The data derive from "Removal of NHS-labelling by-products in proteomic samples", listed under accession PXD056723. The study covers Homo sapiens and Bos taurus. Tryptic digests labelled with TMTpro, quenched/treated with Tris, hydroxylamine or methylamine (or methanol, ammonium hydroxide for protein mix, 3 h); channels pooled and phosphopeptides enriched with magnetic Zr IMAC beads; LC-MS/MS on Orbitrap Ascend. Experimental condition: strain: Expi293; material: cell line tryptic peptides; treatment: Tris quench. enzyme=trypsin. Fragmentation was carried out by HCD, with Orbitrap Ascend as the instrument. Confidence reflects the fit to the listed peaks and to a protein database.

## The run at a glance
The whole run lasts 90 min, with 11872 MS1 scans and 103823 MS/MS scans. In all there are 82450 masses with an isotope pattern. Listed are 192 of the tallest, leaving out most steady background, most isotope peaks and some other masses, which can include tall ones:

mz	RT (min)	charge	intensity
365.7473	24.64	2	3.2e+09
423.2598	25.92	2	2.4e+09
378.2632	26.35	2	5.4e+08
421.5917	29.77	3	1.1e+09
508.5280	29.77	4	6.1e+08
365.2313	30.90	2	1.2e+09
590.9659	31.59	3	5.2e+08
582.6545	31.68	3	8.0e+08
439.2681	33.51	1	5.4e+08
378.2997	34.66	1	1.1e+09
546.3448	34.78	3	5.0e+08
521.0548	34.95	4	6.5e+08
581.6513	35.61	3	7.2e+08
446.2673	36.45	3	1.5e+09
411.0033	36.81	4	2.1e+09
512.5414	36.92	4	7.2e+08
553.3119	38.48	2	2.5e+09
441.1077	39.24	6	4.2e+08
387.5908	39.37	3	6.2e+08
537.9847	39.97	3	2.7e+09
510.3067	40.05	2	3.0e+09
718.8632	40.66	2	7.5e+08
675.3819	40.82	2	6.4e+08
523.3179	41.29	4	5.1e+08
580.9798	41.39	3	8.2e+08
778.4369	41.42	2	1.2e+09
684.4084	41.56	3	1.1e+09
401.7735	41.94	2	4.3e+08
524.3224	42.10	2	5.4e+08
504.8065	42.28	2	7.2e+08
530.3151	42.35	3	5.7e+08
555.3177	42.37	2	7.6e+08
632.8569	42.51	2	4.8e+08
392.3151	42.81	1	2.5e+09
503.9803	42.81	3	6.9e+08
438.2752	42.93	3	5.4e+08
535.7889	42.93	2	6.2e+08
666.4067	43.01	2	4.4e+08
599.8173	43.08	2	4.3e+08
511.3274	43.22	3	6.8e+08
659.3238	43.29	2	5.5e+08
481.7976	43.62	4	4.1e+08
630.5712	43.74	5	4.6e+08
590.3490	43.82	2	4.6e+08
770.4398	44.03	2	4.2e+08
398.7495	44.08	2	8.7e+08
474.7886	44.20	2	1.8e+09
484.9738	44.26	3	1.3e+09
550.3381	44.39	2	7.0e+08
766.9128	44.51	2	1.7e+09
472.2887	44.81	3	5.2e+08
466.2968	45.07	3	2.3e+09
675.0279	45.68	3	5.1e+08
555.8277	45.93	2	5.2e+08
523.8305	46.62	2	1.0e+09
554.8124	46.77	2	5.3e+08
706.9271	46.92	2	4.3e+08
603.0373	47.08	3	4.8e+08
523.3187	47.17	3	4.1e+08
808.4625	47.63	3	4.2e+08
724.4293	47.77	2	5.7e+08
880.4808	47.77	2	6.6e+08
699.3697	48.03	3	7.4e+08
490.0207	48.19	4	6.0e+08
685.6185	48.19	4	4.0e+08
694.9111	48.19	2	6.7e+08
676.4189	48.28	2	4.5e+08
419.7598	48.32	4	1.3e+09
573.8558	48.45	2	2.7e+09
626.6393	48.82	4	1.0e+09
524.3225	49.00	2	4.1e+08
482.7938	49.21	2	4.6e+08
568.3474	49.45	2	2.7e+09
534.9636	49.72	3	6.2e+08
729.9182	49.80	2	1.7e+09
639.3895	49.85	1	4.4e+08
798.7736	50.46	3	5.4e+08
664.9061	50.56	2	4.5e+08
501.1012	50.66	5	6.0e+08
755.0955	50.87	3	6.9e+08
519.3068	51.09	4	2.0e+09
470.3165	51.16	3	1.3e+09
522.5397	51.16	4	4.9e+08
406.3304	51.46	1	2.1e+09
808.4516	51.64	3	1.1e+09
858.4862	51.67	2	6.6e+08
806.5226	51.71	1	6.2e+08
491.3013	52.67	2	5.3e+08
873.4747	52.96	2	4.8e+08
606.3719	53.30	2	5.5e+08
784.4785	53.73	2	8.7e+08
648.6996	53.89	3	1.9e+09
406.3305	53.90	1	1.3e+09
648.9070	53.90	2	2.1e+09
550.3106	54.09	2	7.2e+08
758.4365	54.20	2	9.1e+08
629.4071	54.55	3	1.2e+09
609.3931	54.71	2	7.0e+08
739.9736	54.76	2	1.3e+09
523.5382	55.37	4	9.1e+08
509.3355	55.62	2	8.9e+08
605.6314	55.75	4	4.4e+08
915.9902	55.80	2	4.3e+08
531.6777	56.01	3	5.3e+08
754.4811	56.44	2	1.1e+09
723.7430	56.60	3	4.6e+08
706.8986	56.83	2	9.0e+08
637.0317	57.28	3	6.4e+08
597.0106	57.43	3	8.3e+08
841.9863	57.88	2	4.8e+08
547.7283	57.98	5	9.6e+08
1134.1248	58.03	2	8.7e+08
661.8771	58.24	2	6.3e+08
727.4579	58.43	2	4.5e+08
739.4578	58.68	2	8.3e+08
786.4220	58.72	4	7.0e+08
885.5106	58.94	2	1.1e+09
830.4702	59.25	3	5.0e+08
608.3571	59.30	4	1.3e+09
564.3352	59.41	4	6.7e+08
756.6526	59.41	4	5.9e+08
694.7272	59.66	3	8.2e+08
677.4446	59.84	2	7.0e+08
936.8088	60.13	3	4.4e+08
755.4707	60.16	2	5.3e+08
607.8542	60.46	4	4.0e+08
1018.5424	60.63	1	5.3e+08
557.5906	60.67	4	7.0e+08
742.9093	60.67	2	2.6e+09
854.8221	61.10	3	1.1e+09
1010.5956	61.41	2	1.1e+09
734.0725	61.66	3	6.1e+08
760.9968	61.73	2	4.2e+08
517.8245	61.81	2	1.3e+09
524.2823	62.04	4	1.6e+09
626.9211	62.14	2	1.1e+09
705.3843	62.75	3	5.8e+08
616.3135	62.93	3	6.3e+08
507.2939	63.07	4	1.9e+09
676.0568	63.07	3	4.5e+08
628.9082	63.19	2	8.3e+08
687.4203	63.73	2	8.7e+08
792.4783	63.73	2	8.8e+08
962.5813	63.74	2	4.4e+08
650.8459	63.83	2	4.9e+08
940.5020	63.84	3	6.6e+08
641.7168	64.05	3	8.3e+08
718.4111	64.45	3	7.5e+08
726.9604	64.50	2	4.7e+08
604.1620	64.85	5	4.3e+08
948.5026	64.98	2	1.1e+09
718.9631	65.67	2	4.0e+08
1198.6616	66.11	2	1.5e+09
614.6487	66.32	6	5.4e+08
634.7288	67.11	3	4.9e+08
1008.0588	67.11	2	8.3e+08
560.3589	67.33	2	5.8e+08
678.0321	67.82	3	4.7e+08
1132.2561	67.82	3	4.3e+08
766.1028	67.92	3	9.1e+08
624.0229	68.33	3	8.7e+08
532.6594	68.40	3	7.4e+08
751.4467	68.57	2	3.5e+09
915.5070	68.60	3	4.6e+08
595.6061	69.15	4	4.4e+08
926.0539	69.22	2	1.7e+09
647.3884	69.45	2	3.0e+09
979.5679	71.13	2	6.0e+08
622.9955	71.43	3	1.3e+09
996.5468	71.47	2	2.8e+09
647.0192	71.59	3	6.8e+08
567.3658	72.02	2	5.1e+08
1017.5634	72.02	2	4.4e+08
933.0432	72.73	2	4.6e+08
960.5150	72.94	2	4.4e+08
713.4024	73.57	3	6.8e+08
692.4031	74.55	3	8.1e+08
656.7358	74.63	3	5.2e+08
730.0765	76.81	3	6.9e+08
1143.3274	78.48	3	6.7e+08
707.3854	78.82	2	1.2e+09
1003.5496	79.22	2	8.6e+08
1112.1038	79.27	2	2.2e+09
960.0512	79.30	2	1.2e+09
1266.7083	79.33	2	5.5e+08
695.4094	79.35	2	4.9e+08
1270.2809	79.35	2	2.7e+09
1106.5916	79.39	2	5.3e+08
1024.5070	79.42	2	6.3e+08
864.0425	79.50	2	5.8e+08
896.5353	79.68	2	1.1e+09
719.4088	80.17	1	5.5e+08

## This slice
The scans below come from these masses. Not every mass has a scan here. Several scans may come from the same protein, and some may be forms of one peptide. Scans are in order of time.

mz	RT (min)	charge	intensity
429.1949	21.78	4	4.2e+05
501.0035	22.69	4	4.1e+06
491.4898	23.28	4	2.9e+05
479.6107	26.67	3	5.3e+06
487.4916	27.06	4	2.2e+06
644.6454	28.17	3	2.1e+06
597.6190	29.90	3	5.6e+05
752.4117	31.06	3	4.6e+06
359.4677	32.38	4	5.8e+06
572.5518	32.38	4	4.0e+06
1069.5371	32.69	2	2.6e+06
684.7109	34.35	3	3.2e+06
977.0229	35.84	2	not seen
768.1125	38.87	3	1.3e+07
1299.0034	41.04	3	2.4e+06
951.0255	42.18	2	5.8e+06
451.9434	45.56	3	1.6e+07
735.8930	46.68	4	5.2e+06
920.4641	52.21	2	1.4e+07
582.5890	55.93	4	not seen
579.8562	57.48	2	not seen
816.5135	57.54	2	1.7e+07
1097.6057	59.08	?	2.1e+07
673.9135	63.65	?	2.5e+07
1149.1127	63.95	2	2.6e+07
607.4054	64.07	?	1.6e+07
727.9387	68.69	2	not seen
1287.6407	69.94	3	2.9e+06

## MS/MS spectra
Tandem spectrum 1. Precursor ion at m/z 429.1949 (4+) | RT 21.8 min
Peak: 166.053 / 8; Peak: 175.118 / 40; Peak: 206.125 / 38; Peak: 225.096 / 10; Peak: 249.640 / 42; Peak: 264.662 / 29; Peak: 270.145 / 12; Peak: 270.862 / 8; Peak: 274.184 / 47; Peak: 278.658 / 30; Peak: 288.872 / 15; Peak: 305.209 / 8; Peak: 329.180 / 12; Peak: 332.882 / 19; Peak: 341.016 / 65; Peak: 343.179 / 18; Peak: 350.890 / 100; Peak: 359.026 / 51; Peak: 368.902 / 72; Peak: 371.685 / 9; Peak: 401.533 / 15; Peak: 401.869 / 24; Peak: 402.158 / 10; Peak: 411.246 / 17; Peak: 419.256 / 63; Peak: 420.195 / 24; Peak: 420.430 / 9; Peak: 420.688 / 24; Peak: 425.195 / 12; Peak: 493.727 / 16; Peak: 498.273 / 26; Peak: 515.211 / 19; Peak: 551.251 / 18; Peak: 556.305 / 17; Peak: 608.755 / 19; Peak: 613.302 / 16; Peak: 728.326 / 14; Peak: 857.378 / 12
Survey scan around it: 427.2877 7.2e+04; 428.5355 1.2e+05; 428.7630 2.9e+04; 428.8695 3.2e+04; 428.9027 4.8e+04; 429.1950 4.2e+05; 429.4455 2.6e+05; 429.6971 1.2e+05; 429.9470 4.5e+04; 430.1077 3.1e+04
Proposed peptides:
1. (+304.21)-NHEGDEDDSHVR, probability 99%
Matched peaks: 175.118 [y1] | 206.125 [y3(2+)] | 225.096 [int(SH)] | 249.640 [y4(2+)] | 270.145 [b2-NH3(2+)] | 274.184 [y2] | 278.658 [b2(2+)] | 343.179 [b3(2+)] | 371.685 [b4(2+)] | 411.246 [y3] | 419.256 [b1] | 420.195 [b5-H2O(2+)] | 420.688 [b5-NH3(2+)] | 493.727 [b6(2+)] | 498.273 [y4] | 515.211 [y9(2+)] | 551.251 [b7(2+)] | 556.305 [b2] | 608.755 [b8(2+)] | 613.302 [y5] | 728.326 [y6] | 857.378 [y7]

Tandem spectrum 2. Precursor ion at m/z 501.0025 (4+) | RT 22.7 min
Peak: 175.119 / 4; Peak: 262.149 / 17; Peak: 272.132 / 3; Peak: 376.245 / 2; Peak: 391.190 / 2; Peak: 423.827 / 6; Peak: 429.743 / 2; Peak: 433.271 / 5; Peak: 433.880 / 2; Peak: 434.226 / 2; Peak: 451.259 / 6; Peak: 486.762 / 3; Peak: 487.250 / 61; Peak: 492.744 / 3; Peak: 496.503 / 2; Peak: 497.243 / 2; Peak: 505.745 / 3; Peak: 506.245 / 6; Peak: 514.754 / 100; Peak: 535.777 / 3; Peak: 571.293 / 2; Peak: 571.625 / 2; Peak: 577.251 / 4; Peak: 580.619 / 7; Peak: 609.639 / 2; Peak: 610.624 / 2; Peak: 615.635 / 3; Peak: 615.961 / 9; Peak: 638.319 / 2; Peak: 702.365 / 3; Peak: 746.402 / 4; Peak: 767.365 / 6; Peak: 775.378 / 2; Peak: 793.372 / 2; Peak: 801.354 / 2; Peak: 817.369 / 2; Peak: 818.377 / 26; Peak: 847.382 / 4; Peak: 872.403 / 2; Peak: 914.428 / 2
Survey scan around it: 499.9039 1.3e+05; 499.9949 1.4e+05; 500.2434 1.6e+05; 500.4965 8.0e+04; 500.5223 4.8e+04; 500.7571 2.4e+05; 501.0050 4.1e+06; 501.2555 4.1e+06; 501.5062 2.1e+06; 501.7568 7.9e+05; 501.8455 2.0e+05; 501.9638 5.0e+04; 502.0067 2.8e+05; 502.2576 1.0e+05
Proposed peptides:
1. (+304.21)-AGPGDRDPPTRGEESR, probability 99%
Matched peaks: 175.119 [y1] | 262.149 [y2] | 272.132 [int(DR)] | 376.245 [b1] | 391.190 [y3] | 429.743 [b6(2+)] | 433.271 [b2] | 433.880 [y11(3+)] | 487.250 [b7(2+)] | 496.503 [parent-H2O(4+)] | 505.745 [y9-H2O(2+)] | 506.245 [y9-NH3(2+)] | 514.754 [y9(2+)] | 535.777 [b8(2+)] | 577.251 [y5] | 580.619 [b14(3+)] | 609.639 [b15(3+)] | 638.319 [int(PPTRGE)] | 702.365 [b5] | 817.369 [y7-NH3] | 914.428 [y8-NH3]

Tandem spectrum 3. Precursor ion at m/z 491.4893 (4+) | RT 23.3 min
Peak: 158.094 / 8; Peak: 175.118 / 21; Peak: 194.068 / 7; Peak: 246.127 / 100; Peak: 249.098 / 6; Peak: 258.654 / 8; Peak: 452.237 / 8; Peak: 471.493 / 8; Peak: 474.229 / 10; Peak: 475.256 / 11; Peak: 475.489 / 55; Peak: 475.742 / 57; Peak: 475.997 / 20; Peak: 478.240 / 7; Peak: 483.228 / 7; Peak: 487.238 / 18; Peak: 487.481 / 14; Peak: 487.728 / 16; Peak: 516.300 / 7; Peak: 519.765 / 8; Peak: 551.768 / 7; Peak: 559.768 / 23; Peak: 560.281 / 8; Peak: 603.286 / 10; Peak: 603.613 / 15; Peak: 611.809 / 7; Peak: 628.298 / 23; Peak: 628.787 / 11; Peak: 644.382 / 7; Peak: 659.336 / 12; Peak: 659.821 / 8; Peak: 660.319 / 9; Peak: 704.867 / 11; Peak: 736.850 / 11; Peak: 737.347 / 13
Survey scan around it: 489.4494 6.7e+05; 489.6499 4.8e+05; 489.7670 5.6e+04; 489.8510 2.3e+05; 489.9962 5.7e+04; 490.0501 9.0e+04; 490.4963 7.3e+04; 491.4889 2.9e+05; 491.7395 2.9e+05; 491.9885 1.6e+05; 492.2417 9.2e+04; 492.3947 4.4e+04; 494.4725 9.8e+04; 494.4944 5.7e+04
Proposed peptides:
1. (+304.21)-M(+15.99)QQHEQALADC(+57.02)RR, probability 99%
Matched peaks: 158.094 [y1-NH3] | 175.118 [y1] | 246.127 [y3(2+)] | 475.489 [parent-CH4SO(4+)] | 475.742 [parent-CH4SO(4+) M+1] | 475.997 [parent-CH4SO(4+) M+2] | 487.238 [parent-NH3(4+)] | 487.728 [b5(2+)] | 551.768 [b6(2+)] | 559.768 [y9(2+)] | 628.298 [y10(2+)] | 736.850 [b10(2+)] | 737.347 [b10(2+) M+1]

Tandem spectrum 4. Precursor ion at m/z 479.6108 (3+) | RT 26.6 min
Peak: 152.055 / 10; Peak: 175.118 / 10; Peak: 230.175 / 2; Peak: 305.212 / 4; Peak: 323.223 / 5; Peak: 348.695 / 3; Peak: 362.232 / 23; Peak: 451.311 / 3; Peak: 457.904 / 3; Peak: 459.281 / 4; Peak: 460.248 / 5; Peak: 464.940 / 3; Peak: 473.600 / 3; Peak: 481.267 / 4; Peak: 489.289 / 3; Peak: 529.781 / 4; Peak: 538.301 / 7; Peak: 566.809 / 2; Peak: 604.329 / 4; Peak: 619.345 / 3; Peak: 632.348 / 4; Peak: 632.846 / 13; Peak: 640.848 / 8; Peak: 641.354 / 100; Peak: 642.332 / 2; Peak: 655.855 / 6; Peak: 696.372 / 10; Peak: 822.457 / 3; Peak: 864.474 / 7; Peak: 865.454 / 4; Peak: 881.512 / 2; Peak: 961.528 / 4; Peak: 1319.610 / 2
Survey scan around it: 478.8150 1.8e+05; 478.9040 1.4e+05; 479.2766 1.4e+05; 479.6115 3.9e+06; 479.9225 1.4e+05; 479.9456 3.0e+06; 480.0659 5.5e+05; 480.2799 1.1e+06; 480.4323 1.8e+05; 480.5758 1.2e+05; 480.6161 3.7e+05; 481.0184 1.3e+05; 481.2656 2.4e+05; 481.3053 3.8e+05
Proposed peptides:
1. (+304.21)-GPPPAPRPTSR, probability 99%
Matched peaks: 175.118 [y1] | 305.212 [intact tag] | 348.695 [y6-NH3(2+)] | 362.232 [b1] | 459.281 [b2] | 460.248 [y4] | 473.600 [parent-H2O(3+)] | 481.267 [y9-NH3(2+)] | 489.289 [b7(2+)] | 529.781 [y10-NH3(2+)] | 538.301 [y10(2+)] | 696.372 [y6-NH3] | 864.474 [y8-NH3] | 961.528 [y9-NH3]

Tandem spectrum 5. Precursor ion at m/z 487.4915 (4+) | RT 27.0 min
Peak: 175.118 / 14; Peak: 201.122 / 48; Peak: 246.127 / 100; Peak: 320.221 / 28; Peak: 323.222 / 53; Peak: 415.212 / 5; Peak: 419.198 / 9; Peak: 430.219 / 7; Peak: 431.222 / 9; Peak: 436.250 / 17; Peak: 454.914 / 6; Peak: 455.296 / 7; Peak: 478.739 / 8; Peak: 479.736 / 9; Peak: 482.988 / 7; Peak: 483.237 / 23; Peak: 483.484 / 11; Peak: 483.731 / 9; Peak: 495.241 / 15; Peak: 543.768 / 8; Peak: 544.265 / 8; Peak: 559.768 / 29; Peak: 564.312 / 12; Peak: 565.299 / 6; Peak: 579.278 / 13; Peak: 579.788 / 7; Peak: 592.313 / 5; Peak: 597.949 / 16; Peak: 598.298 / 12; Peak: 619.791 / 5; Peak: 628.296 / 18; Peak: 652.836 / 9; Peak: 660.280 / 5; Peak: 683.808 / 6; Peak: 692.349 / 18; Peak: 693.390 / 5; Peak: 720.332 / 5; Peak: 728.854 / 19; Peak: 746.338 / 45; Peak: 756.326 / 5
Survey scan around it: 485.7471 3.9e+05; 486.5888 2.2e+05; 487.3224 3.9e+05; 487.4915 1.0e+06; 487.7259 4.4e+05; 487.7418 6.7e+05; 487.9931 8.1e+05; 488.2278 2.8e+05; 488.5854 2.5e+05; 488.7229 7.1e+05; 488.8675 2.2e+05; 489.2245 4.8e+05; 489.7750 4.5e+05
Compared with scan 3, the neutral mass is about 15.99 Da lighter. Shared peaks include scan 3's y1, y3(2+), y9(2+) and y10(2+). Moved by the same mass, divided by the ion's charge: that scan's b5(2+) to 479.736, b6(2+) to 543.768, b10(2+) to 728.854.
Proposed peptides:
1. (+304.21)-MQQHEQALADC(+57.02)RR, probability 99%
Matched peaks: 175.118 [y1] | 246.127 [y3(2+)] | 415.212 [b4(2+)] | 419.198 [y10(3+)] | 431.222 [y7(2+)] | 436.250 [b1] | 479.736 [b5(2+)] | 482.988 [parent-H2O(4+)] | 483.237 [parent-NH3(4+)] | 483.484 [parent-NH3(4+) M+1] | 483.731 [parent-NH3(4+) M+2] | 495.241 [y8(2+)] | 543.768 [b6(2+)] | 544.265 [b6(2+) M+1] | 559.768 [y9(2+)] | 564.312 [b2] | 579.278 [b7(2+)] | 619.791 [y10-NH3(2+)] | 628.296 [y10(2+)] | 660.280 [y5-NH3] | 683.808 [y11-NH3(2+)] | 720.332 [b10-NH3(2+)] | 728.854 [b10(2+)]

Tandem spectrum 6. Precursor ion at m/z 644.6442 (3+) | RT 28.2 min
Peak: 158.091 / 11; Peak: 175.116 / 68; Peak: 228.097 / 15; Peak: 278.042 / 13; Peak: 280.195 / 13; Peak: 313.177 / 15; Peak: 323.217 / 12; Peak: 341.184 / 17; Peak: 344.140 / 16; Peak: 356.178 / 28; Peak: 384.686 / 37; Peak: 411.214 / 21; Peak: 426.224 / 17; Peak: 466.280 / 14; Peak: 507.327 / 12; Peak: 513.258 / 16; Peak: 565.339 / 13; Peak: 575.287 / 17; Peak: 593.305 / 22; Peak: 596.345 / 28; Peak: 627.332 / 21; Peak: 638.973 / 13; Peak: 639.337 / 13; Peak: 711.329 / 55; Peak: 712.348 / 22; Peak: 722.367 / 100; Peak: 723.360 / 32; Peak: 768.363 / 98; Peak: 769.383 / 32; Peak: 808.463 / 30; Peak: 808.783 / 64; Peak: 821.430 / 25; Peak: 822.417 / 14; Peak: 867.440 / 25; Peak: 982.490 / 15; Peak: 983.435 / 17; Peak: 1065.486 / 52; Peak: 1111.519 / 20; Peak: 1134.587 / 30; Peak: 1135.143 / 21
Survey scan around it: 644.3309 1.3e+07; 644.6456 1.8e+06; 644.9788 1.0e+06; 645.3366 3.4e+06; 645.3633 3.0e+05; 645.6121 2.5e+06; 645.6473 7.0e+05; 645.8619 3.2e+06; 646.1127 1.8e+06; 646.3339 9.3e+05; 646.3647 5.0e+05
Proposed peptides:
1. (+304.21)-SNSEVEDVGPTSHNR, probability 99%
Matched peaks: 158.091 [y1-NH3] | 175.116 [y1] | 356.178 [y6(2+)] | 384.686 [y7(2+)] | 426.224 [y3] | 513.258 [y4] | 638.973 [parent-NH3(3+)] | 722.367 [b4] | 768.363 [y7] | 821.430 [b5] | 867.440 [y8] | 1065.486 [b7] | 1111.519 [y10]

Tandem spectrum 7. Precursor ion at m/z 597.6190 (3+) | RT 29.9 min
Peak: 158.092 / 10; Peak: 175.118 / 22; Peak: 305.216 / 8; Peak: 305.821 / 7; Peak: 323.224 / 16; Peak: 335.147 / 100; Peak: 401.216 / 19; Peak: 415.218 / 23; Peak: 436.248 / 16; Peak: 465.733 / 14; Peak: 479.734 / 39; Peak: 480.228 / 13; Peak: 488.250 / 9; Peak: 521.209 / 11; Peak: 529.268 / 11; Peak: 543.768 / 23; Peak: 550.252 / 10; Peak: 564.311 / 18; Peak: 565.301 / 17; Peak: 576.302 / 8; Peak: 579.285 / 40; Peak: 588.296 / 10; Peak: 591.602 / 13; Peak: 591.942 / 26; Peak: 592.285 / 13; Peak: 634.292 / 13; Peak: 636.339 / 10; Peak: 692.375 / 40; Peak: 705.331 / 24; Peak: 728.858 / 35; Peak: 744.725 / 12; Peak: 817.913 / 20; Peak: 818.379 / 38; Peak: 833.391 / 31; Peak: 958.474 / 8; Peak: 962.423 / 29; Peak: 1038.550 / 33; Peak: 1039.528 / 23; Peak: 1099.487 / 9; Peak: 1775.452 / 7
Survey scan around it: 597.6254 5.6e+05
Against scan 5, this peptide measures about 156.10 Da lighter. Shared peaks include that scan's b1, b2, b4(2+), b5(2+), b6(2+), b7(2+), b10(2+) and y1. Shifted by that mass, divided by the ion's charge: scan 5's y10(2+) to 550.252 (y9(2+) here).
Proposed peptides:
1. (+304.21)-MQQHEQALADC(+57.02)R, probability 99%
Matched peaks: 158.092 [y1-NH3] | 175.118 [y1] | 335.147 [y2] | 415.218 [b4(2+)] | 436.248 [b1] | 479.734 [b5(2+)] | 521.209 [y4] | 543.768 [b6(2+)] | 550.252 [y9(2+)] | 564.311 [b2] | 579.285 [b7(2+)] | 591.942 [parent-NH3(3+)] | 634.292 [y5] | 692.375 [b3] | 705.331 [y6] | 728.858 [b10(2+)] | 833.391 [y7] | 958.474 [b5] | 962.423 [y8] | 1099.487 [y9]

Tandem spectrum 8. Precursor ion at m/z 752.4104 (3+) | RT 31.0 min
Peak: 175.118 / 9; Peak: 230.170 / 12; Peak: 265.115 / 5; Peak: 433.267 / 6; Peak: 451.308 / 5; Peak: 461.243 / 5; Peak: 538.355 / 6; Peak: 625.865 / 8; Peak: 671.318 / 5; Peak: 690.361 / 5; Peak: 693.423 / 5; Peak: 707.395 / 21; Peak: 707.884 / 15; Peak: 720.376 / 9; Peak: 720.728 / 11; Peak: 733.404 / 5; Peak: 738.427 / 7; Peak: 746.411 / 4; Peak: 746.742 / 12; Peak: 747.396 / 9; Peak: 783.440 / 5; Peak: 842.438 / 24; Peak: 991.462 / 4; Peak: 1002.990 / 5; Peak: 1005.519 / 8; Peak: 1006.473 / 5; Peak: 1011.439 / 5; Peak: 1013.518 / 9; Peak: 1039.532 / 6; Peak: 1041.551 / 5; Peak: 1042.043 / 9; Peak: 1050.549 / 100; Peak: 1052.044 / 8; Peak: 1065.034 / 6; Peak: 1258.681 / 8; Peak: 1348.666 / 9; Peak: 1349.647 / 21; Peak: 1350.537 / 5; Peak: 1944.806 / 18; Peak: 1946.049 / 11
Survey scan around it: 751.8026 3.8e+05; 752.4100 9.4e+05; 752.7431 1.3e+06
Proposed peptides:
1. (+304.21)-QQEQK(+304.21)YPQGVASQR, probability 90%
Matched peaks: 175.118 [y1] | 433.267 [b1] | 461.243 [y4] | 625.865 [b5(2+)] | 690.361 [b3] | 693.423 [int(K(+304.21)YP)] | 707.395 [b6(2+)] | 746.411 [parent-H2O(3+)] | 746.742 [parent-NH3(3+)] | 747.396 [b7-NH3(2+)] | 783.440 [y11(2+)] | 842.438 [y8] | 1005.519 [y9]

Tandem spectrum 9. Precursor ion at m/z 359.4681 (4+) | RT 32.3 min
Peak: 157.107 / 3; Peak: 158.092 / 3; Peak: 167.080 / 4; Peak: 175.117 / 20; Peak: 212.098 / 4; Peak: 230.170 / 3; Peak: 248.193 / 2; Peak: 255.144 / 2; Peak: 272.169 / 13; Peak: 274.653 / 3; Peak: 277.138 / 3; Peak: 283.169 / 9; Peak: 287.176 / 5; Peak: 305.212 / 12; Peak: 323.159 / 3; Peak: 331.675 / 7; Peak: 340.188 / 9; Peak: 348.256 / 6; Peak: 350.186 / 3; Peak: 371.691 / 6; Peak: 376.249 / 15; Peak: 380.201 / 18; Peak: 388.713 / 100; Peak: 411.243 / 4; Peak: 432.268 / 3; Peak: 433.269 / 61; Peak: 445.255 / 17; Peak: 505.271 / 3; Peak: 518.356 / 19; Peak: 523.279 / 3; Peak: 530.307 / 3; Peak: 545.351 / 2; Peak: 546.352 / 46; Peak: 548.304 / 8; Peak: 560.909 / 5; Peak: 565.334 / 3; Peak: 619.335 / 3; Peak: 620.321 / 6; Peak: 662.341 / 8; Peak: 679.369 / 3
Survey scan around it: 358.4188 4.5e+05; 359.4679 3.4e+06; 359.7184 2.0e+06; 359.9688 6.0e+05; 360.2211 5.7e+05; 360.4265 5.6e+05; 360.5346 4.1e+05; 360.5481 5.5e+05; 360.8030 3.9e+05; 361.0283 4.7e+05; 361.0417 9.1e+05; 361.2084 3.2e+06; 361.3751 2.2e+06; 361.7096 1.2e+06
Proposed peptides:
1. (+304.21)-AGLLPNHRPR, probability 99%
Matched peaks: 157.107 [y1-H2O] | 158.092 [y1-NH3] | 175.117 [y1] | 255.144 [y2-NH3] | 272.169 [y2] | 274.653 [y4-NH3(2+)] | 283.169 [y4(2+)] | 305.212 [intact tag] | 331.675 [y5-NH3(2+)] | 340.188 [y5(2+)] | 348.256 [a1] | 376.249 [b1] | 380.201 [y6-NH3(2+)] | 388.713 [y6(2+)] | 411.243 [y3-NH3] | 433.269 [b2] | 445.255 [y7(2+)] | 518.356 [a3] | 530.307 [y9(2+)] | 546.352 [b3] | 548.304 [y4-NH3] | 662.341 [y5-NH3] | 679.369 [y5]

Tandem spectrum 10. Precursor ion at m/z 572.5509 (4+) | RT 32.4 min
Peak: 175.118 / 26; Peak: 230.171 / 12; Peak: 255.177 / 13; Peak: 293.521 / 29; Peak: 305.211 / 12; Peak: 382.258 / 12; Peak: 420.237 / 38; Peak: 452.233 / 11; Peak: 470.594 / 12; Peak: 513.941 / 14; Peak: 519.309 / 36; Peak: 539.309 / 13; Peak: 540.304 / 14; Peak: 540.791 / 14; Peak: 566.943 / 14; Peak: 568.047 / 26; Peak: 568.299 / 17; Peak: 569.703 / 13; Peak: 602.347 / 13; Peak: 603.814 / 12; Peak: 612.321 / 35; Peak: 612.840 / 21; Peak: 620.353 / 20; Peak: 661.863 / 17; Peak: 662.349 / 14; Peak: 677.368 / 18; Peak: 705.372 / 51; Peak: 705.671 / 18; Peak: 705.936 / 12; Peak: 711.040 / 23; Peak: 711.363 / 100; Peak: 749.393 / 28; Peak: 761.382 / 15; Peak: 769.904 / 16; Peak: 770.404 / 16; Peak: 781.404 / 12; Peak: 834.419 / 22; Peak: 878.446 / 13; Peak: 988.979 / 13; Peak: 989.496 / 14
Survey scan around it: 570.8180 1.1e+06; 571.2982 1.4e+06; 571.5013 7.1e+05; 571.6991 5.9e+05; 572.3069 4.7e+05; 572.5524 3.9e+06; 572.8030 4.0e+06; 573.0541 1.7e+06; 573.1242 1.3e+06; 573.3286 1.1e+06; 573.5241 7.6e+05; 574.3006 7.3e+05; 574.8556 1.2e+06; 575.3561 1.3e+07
Proposed peptides:
1. (+304.21)-DVTEESVTEDDK(+304.21)RR, probability 99%
Matched peaks: 175.118 [y1] | 255.177 [y3(3+)] | 293.521 [y4(3+)] | 305.211 [intact tag] | 382.258 [y3(2+)] | 420.237 [b1] | 470.594 [y9(3+)] | 519.309 [b2] | 568.047 [parent-H2O(4+)] | 568.299 [parent-NH3(4+)] | 602.347 [b3-H2O] | 603.814 [y7-NH3(2+)] | 612.321 [y7(2+)] | 620.353 [b3] | 661.863 [y8(2+)] | 705.372 [y9(2+)] | 749.393 [b4] | 761.382 [y10-NH3(2+)] | 769.904 [y10(2+)] | 770.404 [y10(2+) M+1] | 834.419 [y11(2+)] | 878.446 [b5]

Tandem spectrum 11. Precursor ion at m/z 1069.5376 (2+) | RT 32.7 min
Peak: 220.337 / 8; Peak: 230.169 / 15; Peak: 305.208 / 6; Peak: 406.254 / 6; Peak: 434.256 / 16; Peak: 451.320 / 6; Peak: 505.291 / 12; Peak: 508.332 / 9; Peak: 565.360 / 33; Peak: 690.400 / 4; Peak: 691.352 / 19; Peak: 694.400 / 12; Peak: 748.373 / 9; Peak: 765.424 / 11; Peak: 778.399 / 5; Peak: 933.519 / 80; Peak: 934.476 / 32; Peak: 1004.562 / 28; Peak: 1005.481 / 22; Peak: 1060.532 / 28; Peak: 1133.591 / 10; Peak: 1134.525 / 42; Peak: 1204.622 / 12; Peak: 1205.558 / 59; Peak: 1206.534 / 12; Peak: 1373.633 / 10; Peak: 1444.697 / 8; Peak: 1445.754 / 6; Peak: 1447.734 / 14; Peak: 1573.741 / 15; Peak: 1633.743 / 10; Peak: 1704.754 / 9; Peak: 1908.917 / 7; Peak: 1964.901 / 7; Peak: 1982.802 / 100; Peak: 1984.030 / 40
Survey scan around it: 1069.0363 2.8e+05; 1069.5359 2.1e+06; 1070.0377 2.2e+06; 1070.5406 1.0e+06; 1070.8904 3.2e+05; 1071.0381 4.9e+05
Proposed peptides:
1. (+304.21)-EAGEGGEAEAPAAEGGK(+304.21), probability 99%
Matched peaks: 406.254 [a1] | 434.256 [b1] | 451.320 [y1] | 505.291 [b2] | 508.332 [y2] | 565.360 [y3] | 691.352 [b4] | 694.400 [y4] | 748.373 [b5] | 765.424 [y5] | 933.519 [y7] | 1004.562 [y8] | 1005.481 [b8] | 1060.532 [parent-H2O(2+)] | 1133.591 [y9] | 1134.525 [b9] | 1204.622 [y10] | 1205.558 [b10] | 1373.633 [b12] | 1444.697 [b13] | 1447.734 [y13] | 1573.741 [b14]

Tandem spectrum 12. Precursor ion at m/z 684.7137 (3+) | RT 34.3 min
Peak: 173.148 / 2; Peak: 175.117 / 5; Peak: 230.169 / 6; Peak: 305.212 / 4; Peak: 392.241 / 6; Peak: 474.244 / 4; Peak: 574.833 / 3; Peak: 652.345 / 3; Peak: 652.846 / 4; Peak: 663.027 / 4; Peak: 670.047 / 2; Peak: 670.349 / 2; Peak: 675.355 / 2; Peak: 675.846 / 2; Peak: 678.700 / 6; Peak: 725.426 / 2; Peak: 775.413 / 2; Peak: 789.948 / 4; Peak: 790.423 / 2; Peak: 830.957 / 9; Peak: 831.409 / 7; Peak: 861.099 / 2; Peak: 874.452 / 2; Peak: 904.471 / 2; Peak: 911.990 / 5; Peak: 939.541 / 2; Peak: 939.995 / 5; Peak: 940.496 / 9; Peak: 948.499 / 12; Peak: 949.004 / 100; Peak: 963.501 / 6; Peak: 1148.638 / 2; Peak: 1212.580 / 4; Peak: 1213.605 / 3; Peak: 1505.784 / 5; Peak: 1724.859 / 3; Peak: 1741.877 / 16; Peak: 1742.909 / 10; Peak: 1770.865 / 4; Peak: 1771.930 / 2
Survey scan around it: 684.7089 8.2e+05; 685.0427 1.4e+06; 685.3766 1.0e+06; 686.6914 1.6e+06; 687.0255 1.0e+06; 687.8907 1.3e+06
Proposed peptides:
1. (+304.21)-SPSAQELK(+304.21)EQGNR, probability 65%
2. (+304.21)-SPSAQEIK(+304.21)EQGNR, probability 30%
The sequence fits with Ile and with Leu.
Matched peaks for the first candidate: 175.117 [y1] | 305.212 [intact tag] | 392.241 [b1] | 474.244 [y4] | 574.833 [y7(2+)] | 678.700 [parent-H2O(3+)] | 725.426 [b8(2+)] | 775.413 [b5] | 789.948 [b9(2+)] | 830.957 [y12(2+)] | 904.471 [b6]

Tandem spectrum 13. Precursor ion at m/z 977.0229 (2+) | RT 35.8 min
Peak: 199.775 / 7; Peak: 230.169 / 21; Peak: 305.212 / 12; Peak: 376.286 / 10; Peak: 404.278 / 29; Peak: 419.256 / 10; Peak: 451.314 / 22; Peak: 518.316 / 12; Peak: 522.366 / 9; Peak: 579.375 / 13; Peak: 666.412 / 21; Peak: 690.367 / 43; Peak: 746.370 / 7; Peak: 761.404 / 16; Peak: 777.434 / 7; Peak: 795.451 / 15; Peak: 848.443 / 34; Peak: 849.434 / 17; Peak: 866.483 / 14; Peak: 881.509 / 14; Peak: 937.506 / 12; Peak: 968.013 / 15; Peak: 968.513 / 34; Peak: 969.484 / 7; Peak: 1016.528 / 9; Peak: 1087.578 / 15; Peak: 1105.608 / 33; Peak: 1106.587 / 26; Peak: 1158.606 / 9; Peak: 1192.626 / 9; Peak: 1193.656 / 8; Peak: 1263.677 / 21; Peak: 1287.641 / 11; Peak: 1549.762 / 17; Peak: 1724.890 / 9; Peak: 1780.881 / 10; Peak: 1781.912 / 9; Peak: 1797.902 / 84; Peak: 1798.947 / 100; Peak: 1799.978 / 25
Proposed peptides:
1. (+304.21)-VNGDASPAAAESGAK(+304.21), probability 99%
Matched peaks: 305.212 [intact tag] | 376.286 [a1] | 404.278 [b1] | 451.314 [y1] | 518.316 [b2] | 522.366 [y2] | 579.375 [y3] | 666.412 [y4] | 690.367 [b4] | 761.404 [b5] | 777.434 [y5-H2O] | 795.451 [y5] | 848.443 [b6] | 866.483 [y6] | 937.506 [y7] | 968.013 [parent-H2O(2+)] | 968.513 [parent-NH3(2+)] | 1016.528 [b8] | 1087.578 [b9] | 1105.608 [y9] | 1158.606 [b10] | 1192.626 [y10] | 1263.677 [y11] | 1287.641 [b11] | 1549.762 [y14]

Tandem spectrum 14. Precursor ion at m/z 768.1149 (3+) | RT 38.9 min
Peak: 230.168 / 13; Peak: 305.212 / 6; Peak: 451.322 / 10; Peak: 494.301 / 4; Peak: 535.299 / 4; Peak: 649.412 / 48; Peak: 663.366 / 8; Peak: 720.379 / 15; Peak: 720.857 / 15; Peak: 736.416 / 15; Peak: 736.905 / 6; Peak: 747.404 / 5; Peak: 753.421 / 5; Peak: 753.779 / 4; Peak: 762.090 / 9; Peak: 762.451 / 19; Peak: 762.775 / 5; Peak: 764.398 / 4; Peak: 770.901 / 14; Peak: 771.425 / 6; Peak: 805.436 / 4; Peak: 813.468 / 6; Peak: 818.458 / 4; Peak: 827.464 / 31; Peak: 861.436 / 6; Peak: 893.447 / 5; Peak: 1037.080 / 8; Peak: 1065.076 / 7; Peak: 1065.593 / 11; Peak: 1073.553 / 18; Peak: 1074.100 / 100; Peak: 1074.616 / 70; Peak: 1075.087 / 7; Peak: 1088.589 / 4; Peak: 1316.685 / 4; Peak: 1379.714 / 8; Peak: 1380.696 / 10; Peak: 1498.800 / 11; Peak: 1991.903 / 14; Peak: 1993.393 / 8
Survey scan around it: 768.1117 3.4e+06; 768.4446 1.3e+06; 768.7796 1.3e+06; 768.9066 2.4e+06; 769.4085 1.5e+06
Proposed peptides:
1. (+304.21)-TETQEK(+304.21)NTLPTK(+304.21), probability 90%
Matched peaks: 305.212 [intact tag] | 451.322 [y1] | 535.299 [b2] | 649.412 [y3] | 663.366 [b6(2+)] | 762.451 [parent-NH3(3+)] | 764.398 [b4] | 818.458 [b9-H2O(2+)] | 827.464 [b9(2+)] | 893.447 [b5]

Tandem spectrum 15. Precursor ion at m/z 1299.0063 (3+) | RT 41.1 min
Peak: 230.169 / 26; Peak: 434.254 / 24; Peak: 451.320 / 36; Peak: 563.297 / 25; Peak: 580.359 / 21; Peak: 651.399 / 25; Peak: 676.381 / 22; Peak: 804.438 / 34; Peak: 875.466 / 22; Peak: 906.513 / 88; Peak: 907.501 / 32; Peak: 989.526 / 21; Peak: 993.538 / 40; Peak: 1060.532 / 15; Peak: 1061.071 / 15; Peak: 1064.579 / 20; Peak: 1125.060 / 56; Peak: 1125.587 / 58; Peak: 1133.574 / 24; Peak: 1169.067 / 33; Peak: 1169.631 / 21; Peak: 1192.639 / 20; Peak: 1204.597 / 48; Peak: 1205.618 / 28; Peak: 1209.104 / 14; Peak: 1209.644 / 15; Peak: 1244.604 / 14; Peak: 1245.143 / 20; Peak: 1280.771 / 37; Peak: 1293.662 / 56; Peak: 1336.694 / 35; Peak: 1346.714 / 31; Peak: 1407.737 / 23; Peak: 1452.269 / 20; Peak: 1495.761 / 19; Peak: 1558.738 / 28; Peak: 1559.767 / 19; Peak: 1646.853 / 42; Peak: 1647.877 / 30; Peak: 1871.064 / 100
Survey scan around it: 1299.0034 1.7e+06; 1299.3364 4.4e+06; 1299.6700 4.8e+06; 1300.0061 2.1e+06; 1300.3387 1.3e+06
Proposed peptides:
1. (+304.21)-EELQANGSAPAADK(+304.21)EEPAAAGSGAASPSAAEK(+304.21), probability 99%
Matched peaks: 434.254 [b1] | 451.320 [y1] | 563.297 [b2] | 580.359 [y2] | 651.399 [y3] | 676.381 [b3] | 804.438 [b4] | 875.466 [b5] | 906.513 [y6] | 989.526 [b6] | 993.538 [y7] | 1060.532 [b15(2+)] | 1064.579 [y8] | 1125.060 [b16(2+)] | 1133.574 [b8] | 1192.639 [y10] | 1204.597 [b9] | 1209.104 [b18(2+)] | 1336.694 [y12] | 1407.737 [y13] | 1558.738 [b13] | 1646.853 [y16]

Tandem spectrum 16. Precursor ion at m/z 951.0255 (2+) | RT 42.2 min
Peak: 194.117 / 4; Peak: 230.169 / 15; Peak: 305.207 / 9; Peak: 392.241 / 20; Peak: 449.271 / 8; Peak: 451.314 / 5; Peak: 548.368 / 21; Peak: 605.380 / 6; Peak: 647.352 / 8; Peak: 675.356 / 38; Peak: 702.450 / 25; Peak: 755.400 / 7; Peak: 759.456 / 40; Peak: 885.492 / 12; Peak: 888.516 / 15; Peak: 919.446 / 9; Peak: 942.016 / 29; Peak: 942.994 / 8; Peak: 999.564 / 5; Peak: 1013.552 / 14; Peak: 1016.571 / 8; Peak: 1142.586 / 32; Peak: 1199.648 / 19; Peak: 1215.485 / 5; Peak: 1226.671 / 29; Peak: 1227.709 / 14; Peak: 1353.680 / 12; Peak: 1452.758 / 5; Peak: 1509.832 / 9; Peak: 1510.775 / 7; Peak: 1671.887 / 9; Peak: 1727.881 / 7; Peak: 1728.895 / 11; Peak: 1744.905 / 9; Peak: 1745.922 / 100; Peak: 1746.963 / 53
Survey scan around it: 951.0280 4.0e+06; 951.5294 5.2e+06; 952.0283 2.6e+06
Proposed peptides:
1. (+304.21)-SGPEPLQEGPGPK(+304.21), probability 99%
Matched peaks: 392.241 [b1] | 449.271 [b2] | 451.314 [y1] | 548.368 [y2] | 605.380 [y3] | 675.356 [b4] | 702.450 [y4] | 755.400 [y12(2+)] | 759.456 [y5] | 885.492 [b6] | 888.516 [y6] | 942.016 [parent-H2O(2+)] | 1013.552 [b7] | 1016.571 [y7] | 1142.586 [b8] | 1226.671 [y9] | 1353.680 [b11] | 1509.832 [y12]

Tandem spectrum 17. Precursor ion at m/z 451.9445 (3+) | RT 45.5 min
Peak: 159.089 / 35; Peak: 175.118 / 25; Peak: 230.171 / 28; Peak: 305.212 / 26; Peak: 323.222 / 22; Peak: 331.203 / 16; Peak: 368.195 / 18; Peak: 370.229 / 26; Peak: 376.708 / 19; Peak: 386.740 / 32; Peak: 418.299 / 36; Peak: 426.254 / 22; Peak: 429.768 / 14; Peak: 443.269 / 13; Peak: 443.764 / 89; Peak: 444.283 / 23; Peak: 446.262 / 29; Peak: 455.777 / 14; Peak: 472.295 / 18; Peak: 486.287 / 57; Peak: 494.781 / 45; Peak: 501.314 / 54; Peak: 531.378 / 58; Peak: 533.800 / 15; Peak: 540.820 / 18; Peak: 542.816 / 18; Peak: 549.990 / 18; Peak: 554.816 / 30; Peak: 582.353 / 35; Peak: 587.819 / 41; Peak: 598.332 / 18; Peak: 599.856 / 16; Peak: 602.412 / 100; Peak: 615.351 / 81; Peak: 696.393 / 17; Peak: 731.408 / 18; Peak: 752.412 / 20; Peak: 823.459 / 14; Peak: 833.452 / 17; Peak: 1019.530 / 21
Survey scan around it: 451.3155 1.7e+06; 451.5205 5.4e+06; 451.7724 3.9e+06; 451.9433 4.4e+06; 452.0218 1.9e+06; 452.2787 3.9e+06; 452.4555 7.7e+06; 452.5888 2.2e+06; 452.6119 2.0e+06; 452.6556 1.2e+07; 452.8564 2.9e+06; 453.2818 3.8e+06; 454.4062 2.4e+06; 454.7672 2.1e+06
Proposed peptides:
1. (+304.21)-ILAHNGLVGR, probability 99%
Matched peaks: 175.118 [y1] | 305.212 [intact tag] | 331.203 [y3] | 368.195 [y7-NH3(2+)] | 376.708 [y7(2+)] | 418.299 [b1] | 444.283 [y4] | 446.262 [parent-NH3(3+)] | 455.777 [b6(2+)] | 501.314 [y5] | 531.378 [b2] | 598.332 [y6-NH3] | 602.412 [b3] | 615.351 [y6] | 752.412 [y7] | 823.459 [y8]

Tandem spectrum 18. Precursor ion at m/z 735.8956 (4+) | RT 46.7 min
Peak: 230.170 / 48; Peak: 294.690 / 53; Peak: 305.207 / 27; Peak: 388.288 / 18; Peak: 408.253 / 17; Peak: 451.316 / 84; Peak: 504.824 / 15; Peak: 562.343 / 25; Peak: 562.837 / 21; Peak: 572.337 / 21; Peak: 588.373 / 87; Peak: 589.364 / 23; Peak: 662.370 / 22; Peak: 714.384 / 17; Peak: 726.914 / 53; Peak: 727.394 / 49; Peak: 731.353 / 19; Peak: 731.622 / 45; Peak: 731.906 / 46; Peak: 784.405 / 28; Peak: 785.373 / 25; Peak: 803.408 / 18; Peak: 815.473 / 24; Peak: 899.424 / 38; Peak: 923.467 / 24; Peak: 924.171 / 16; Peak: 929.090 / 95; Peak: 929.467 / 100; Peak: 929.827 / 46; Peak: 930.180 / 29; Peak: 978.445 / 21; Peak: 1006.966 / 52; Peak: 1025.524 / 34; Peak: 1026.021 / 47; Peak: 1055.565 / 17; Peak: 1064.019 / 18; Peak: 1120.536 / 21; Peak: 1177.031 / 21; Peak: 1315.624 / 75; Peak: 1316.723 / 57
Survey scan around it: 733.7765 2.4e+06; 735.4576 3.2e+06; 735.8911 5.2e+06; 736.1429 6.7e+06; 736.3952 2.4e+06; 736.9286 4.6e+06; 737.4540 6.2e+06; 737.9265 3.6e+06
Proposed peptides:
1. (+304.21)-SAIK(+304.21)DAEEDDDTGGINLHK(+304.21), probability 90%
Matched peaks: 294.690 [y2(2+)] | 408.253 [y4(2+)] | 451.316 [y1] | 562.343 [b5(2+)] | 572.337 [y8(2+)] | 588.373 [y2]

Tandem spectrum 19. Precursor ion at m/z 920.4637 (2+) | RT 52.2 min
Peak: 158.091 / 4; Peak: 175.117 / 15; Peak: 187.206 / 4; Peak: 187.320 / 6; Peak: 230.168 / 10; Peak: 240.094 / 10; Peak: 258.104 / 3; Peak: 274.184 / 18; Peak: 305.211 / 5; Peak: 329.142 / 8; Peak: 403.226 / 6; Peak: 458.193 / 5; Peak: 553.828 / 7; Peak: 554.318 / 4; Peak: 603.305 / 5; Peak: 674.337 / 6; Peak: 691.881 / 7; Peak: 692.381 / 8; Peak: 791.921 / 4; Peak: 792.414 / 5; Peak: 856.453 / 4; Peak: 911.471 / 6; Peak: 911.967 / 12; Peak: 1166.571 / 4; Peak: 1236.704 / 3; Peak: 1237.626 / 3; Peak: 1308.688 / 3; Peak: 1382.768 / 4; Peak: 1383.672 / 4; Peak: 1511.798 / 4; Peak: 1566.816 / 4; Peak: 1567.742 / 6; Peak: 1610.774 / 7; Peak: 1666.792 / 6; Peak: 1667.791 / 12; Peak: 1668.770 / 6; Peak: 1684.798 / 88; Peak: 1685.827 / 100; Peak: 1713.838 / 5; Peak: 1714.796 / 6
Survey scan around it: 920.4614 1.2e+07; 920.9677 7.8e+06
Proposed peptides:
1. (+42.01)-SQAEFEK(+304.21)AAEEVR, probability 99%
Matched peaks: 158.091 [y1-NH3] | 175.117 [y1] | 240.094 [b2-H2O] | 258.104 [b2] | 274.184 [y2] | 305.211 [intact tag] | 329.142 [b3] | 403.226 [y3] | 458.193 [b4] | 553.828 [y7(2+)] | 603.305 [y5] | 674.337 [y6] | 691.881 [y9(2+)] | 692.381 [y9(2+) M+1] | 791.921 [y11(2+)] | 911.471 [parent-H2O(2+)] | 911.967 [parent-NH3(2+)] | 1166.571 [b7] | 1237.626 [b8] | 1308.688 [b9] | 1382.768 [y9] | 1511.798 [y10]

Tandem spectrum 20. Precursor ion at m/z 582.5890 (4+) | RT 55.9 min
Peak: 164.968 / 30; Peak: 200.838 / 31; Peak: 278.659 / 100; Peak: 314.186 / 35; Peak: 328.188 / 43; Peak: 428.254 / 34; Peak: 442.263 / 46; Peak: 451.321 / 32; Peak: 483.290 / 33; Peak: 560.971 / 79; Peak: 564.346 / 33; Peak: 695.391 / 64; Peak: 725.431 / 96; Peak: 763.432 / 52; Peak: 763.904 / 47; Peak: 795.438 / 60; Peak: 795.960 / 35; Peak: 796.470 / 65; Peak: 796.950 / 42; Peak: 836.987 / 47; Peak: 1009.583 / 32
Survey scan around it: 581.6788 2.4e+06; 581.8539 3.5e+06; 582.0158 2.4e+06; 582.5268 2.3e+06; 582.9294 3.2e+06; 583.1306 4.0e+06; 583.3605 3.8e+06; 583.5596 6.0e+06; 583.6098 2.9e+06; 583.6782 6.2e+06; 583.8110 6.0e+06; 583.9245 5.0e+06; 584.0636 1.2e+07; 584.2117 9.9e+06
Proposed peptides:
1. (+304.21)-HNVFGLDLK(+304.21)DEK(+304.21), probability 85%
2. none of these, probability 15%
Matched peaks: 278.659 [b2(2+)] | 328.188 [b3(2+)] | 442.263 [b1] | 451.321 [y1] | 564.346 [y4(2+)] | 695.391 [y3] | 836.987 [y9(2+)]

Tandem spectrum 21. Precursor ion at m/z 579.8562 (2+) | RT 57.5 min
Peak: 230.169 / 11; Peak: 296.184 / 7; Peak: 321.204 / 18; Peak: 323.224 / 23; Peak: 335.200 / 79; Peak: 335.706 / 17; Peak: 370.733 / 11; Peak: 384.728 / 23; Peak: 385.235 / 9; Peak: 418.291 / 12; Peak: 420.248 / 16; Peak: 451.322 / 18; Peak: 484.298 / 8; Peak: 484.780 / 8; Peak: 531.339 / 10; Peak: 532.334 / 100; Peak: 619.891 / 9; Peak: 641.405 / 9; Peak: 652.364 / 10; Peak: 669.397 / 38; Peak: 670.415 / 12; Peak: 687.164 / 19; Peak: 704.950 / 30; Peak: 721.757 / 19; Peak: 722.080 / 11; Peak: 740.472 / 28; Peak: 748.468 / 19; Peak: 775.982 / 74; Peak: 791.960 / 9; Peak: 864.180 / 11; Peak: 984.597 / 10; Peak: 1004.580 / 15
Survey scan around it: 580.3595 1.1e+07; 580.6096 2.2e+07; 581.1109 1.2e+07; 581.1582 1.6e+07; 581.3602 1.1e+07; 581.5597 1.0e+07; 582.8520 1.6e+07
Proposed peptides: not identified

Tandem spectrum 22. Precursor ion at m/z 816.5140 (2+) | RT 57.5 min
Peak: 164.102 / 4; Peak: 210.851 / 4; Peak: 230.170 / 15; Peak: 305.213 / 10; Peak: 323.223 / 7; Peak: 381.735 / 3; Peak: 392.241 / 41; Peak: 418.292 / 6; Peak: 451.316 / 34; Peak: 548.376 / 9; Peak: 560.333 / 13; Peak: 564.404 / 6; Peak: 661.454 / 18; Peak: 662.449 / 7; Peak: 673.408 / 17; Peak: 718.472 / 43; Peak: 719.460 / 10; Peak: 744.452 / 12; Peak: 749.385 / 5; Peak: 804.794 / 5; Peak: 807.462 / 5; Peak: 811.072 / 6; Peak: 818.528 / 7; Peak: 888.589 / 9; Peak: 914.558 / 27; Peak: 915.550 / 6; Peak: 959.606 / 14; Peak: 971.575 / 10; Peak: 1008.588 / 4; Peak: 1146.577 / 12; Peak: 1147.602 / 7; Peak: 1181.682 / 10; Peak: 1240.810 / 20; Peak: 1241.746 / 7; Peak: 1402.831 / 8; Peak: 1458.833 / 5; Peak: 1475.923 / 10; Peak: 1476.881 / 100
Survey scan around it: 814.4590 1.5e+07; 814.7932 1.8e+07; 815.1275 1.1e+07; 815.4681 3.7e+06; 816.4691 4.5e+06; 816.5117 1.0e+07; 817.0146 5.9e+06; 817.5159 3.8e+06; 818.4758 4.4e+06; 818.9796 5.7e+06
Proposed peptides:
1. (+304.21)-SPAIAAVGPIK(+304.21), probability 99%
Matched peaks: 305.213 [intact tag] | 392.241 [b1] | 451.316 [y1] | 560.333 [b3] | 564.404 [y2] | 661.454 [y3] | 673.408 [b4] | 718.472 [y4] | 744.452 [b5] | 888.589 [y6] | 914.558 [b7] | 959.606 [y7] | 971.575 [b8] | 1240.810 [y10]

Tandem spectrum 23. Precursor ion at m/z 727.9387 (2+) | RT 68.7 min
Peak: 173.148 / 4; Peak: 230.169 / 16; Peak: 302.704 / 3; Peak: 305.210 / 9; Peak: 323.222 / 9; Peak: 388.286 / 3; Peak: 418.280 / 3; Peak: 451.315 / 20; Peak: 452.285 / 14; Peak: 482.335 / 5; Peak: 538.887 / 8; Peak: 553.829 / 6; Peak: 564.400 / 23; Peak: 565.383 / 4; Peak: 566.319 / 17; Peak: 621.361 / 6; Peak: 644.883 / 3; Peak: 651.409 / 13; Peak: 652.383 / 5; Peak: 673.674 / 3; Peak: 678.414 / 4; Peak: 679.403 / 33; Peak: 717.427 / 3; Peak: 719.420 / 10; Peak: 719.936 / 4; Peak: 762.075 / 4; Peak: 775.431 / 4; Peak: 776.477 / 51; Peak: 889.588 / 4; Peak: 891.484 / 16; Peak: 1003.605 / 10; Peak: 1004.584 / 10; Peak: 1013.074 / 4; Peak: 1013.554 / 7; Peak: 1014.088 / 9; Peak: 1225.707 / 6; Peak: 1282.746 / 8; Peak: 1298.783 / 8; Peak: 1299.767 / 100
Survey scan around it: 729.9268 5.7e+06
Proposed peptides:
1. (+304.21)-FNIPDLK(+304.21), probability 99%
Matched peaks: 305.210 [intact tag] | 451.315 [y1] | 452.285 [b1] | 564.400 [y2] | 566.319 [b2] | 651.409 [a3] | 679.403 [b3] | 719.420 [parent-NH3(2+)] | 776.477 [b4] | 891.484 [b5] | 1003.605 [y6] | 1004.584 [b6]

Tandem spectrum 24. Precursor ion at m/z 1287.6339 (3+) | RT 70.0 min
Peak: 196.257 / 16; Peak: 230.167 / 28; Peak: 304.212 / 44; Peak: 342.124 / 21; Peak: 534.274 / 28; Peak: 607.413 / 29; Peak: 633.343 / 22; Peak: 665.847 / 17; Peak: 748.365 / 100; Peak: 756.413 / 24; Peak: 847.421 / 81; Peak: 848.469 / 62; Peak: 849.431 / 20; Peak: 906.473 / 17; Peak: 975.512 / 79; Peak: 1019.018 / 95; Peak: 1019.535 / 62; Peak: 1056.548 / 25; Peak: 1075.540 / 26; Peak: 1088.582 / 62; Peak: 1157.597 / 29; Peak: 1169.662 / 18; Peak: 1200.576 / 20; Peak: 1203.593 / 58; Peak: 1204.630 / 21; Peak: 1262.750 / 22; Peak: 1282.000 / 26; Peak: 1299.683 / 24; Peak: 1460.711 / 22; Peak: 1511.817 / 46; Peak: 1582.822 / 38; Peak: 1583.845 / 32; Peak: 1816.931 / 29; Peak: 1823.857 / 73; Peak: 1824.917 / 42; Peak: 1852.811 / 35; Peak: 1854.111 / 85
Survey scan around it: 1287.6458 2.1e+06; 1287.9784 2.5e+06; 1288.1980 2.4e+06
Proposed peptides:
1. (+304.21)-NDVDVQIDQESYLPEDIAGGVEIYNGDRK(+304.21) isolated at M+1, probability 80%
2. (+304.21)-NDVDVQIDQ(+0.98)ESYLPEDIAGGVEIYNGDRK(+304.21), probability 10%
3. none of these, probability 10%
The 1 Da shift has two readings: isotope or deamidation.
Matched peaks for the first candidate: 304.212 [y2(2+)] | 342.124 [int(PED)] | 534.274 [b2] | 607.413 [y2] | 633.343 [b3] | 748.365 [b4] | 756.413 [y11(2+)] | 848.469 [y13(2+)] | 975.512 [b6] | 1019.018 [y16(2+)] | 1056.548 [y6] | 1088.582 [b7] | 1169.662 [y7] | 1203.593 [b8] | 1460.711 [b10] | 1511.817 [y11] | 1582.822 [y12] | 1823.857 [b13]

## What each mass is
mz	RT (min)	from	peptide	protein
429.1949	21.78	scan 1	(+304.21)-NHEGDEDDSHVR	STUB1
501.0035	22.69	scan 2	(+304.21)-AGPGDRDPPTRGEESR	FXR2
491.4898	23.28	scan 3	(+304.21)-M(+15.99)QQHEQALADC(+57.02)RR	STUB1
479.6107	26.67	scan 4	(+304.21)-GPPPAPRPTSR	FXR2
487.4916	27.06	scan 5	(+304.21)-MQQHEQALADC(+57.02)RR	STUB1
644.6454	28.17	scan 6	(+304.21)-SNSEVEDVGPTSHNR	DDX10
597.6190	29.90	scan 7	(+304.21)-MQQHEQALADC(+57.02)R	STUB1
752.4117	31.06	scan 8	(+304.21)-QQEQK(+304.21)YPQGVASQR	IGF2BP2
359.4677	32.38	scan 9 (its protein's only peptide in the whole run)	(+304.21)-AGLLPNHRPR	MRPS18A (rests on one peptide)
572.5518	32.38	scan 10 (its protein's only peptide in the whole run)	(+304.21)-DVTEESVTEDDK(+304.21)RR	OCC1 (rests on one peptide)
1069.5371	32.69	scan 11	(+304.21)-EAGEGGEAEAPAAEGGK(+304.21)	MARCKS
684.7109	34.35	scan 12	(+304.21)-SPSAQELK(+304.21)EQGNR (I or L uncertain)	STUB1
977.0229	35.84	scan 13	(+304.21)-VNGDASPAAAESGAK(+304.21)	MARCKS
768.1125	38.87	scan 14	(+304.21)-TETQEK(+304.21)NTLPTK(+304.21)	TMSB10
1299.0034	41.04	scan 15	(+304.21)-EELQANGSAPAADK(+304.21)EEPAAAGSGAASPSAAEK(+304.21)	MARCKS
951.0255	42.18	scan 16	(+304.21)-SGPEPLQEGPGPK(+304.21)	CORO7 (or a close relative)
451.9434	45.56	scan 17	(+304.21)-ILAHNGLVGR	IGF2BP2
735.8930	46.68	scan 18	(+304.21)-SAIK(+304.21)DAEEDDDTGGINLHK(+304.21)	DDX10
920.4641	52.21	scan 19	(+42.01)-SQAEFEK(+304.21)AAEEVR	DBI
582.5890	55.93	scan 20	(+304.21)-HNVFGLDLK(+304.21)DEK(+304.21)	DDX10
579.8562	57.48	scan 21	unknown	-
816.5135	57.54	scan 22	(+304.21)-SPAIAAVGPIK(+304.21)	PMPCB
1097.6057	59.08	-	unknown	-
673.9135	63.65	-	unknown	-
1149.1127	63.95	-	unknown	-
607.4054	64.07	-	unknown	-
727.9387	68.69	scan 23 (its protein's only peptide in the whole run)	(+304.21)-FNIPDLK(+304.21)	ATP6V1C1 (rests on one peptide)
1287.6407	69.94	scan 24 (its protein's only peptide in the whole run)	(+304.21)-NDVDVQIDQESYLPEDIAGGVEIYNGDRK(+304.21) isolated at M+1 (uncertain)	ATP6V1E1 (rests on one peptide)

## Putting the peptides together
- Scans 1, 3, 5, 7 and 12: 4 peptides of E3 ubiquitin-protein ligase CHIP (STUB1, Q9UNE7). These scans cover residues 23-35, 73-85 and 183-194 of its 303 residues.
- Scans 2 and 4: 2 peptides of RNA-binding protein FXR2 (FXR2, P51116). These scans cover residues 466-481 and 491-501 of its 673 residues.
- Scans 6, 18 and 20: 3 peptides of Probable ATP-dependent RNA helicase DDX10 (DDX10, Q13206). These scans cover residues 641-652, 706-724 and 829-843 of its 875 residues.
- Scans 8 and 17: 2 peptides of Insulin-like growth factor 2 mRNA-binding protein 2 (IGF2BP2, Q9Y6M1). These scans cover residues 279-288 and 584-597 of its 599 residues.
- Scans 11, 13 and 15: 3 peptides of Myristoylated alanine-rich C-kinase substrate (MARCKS, P29966). These scans cover residues 41-87 and 177-193 of its 332 residues.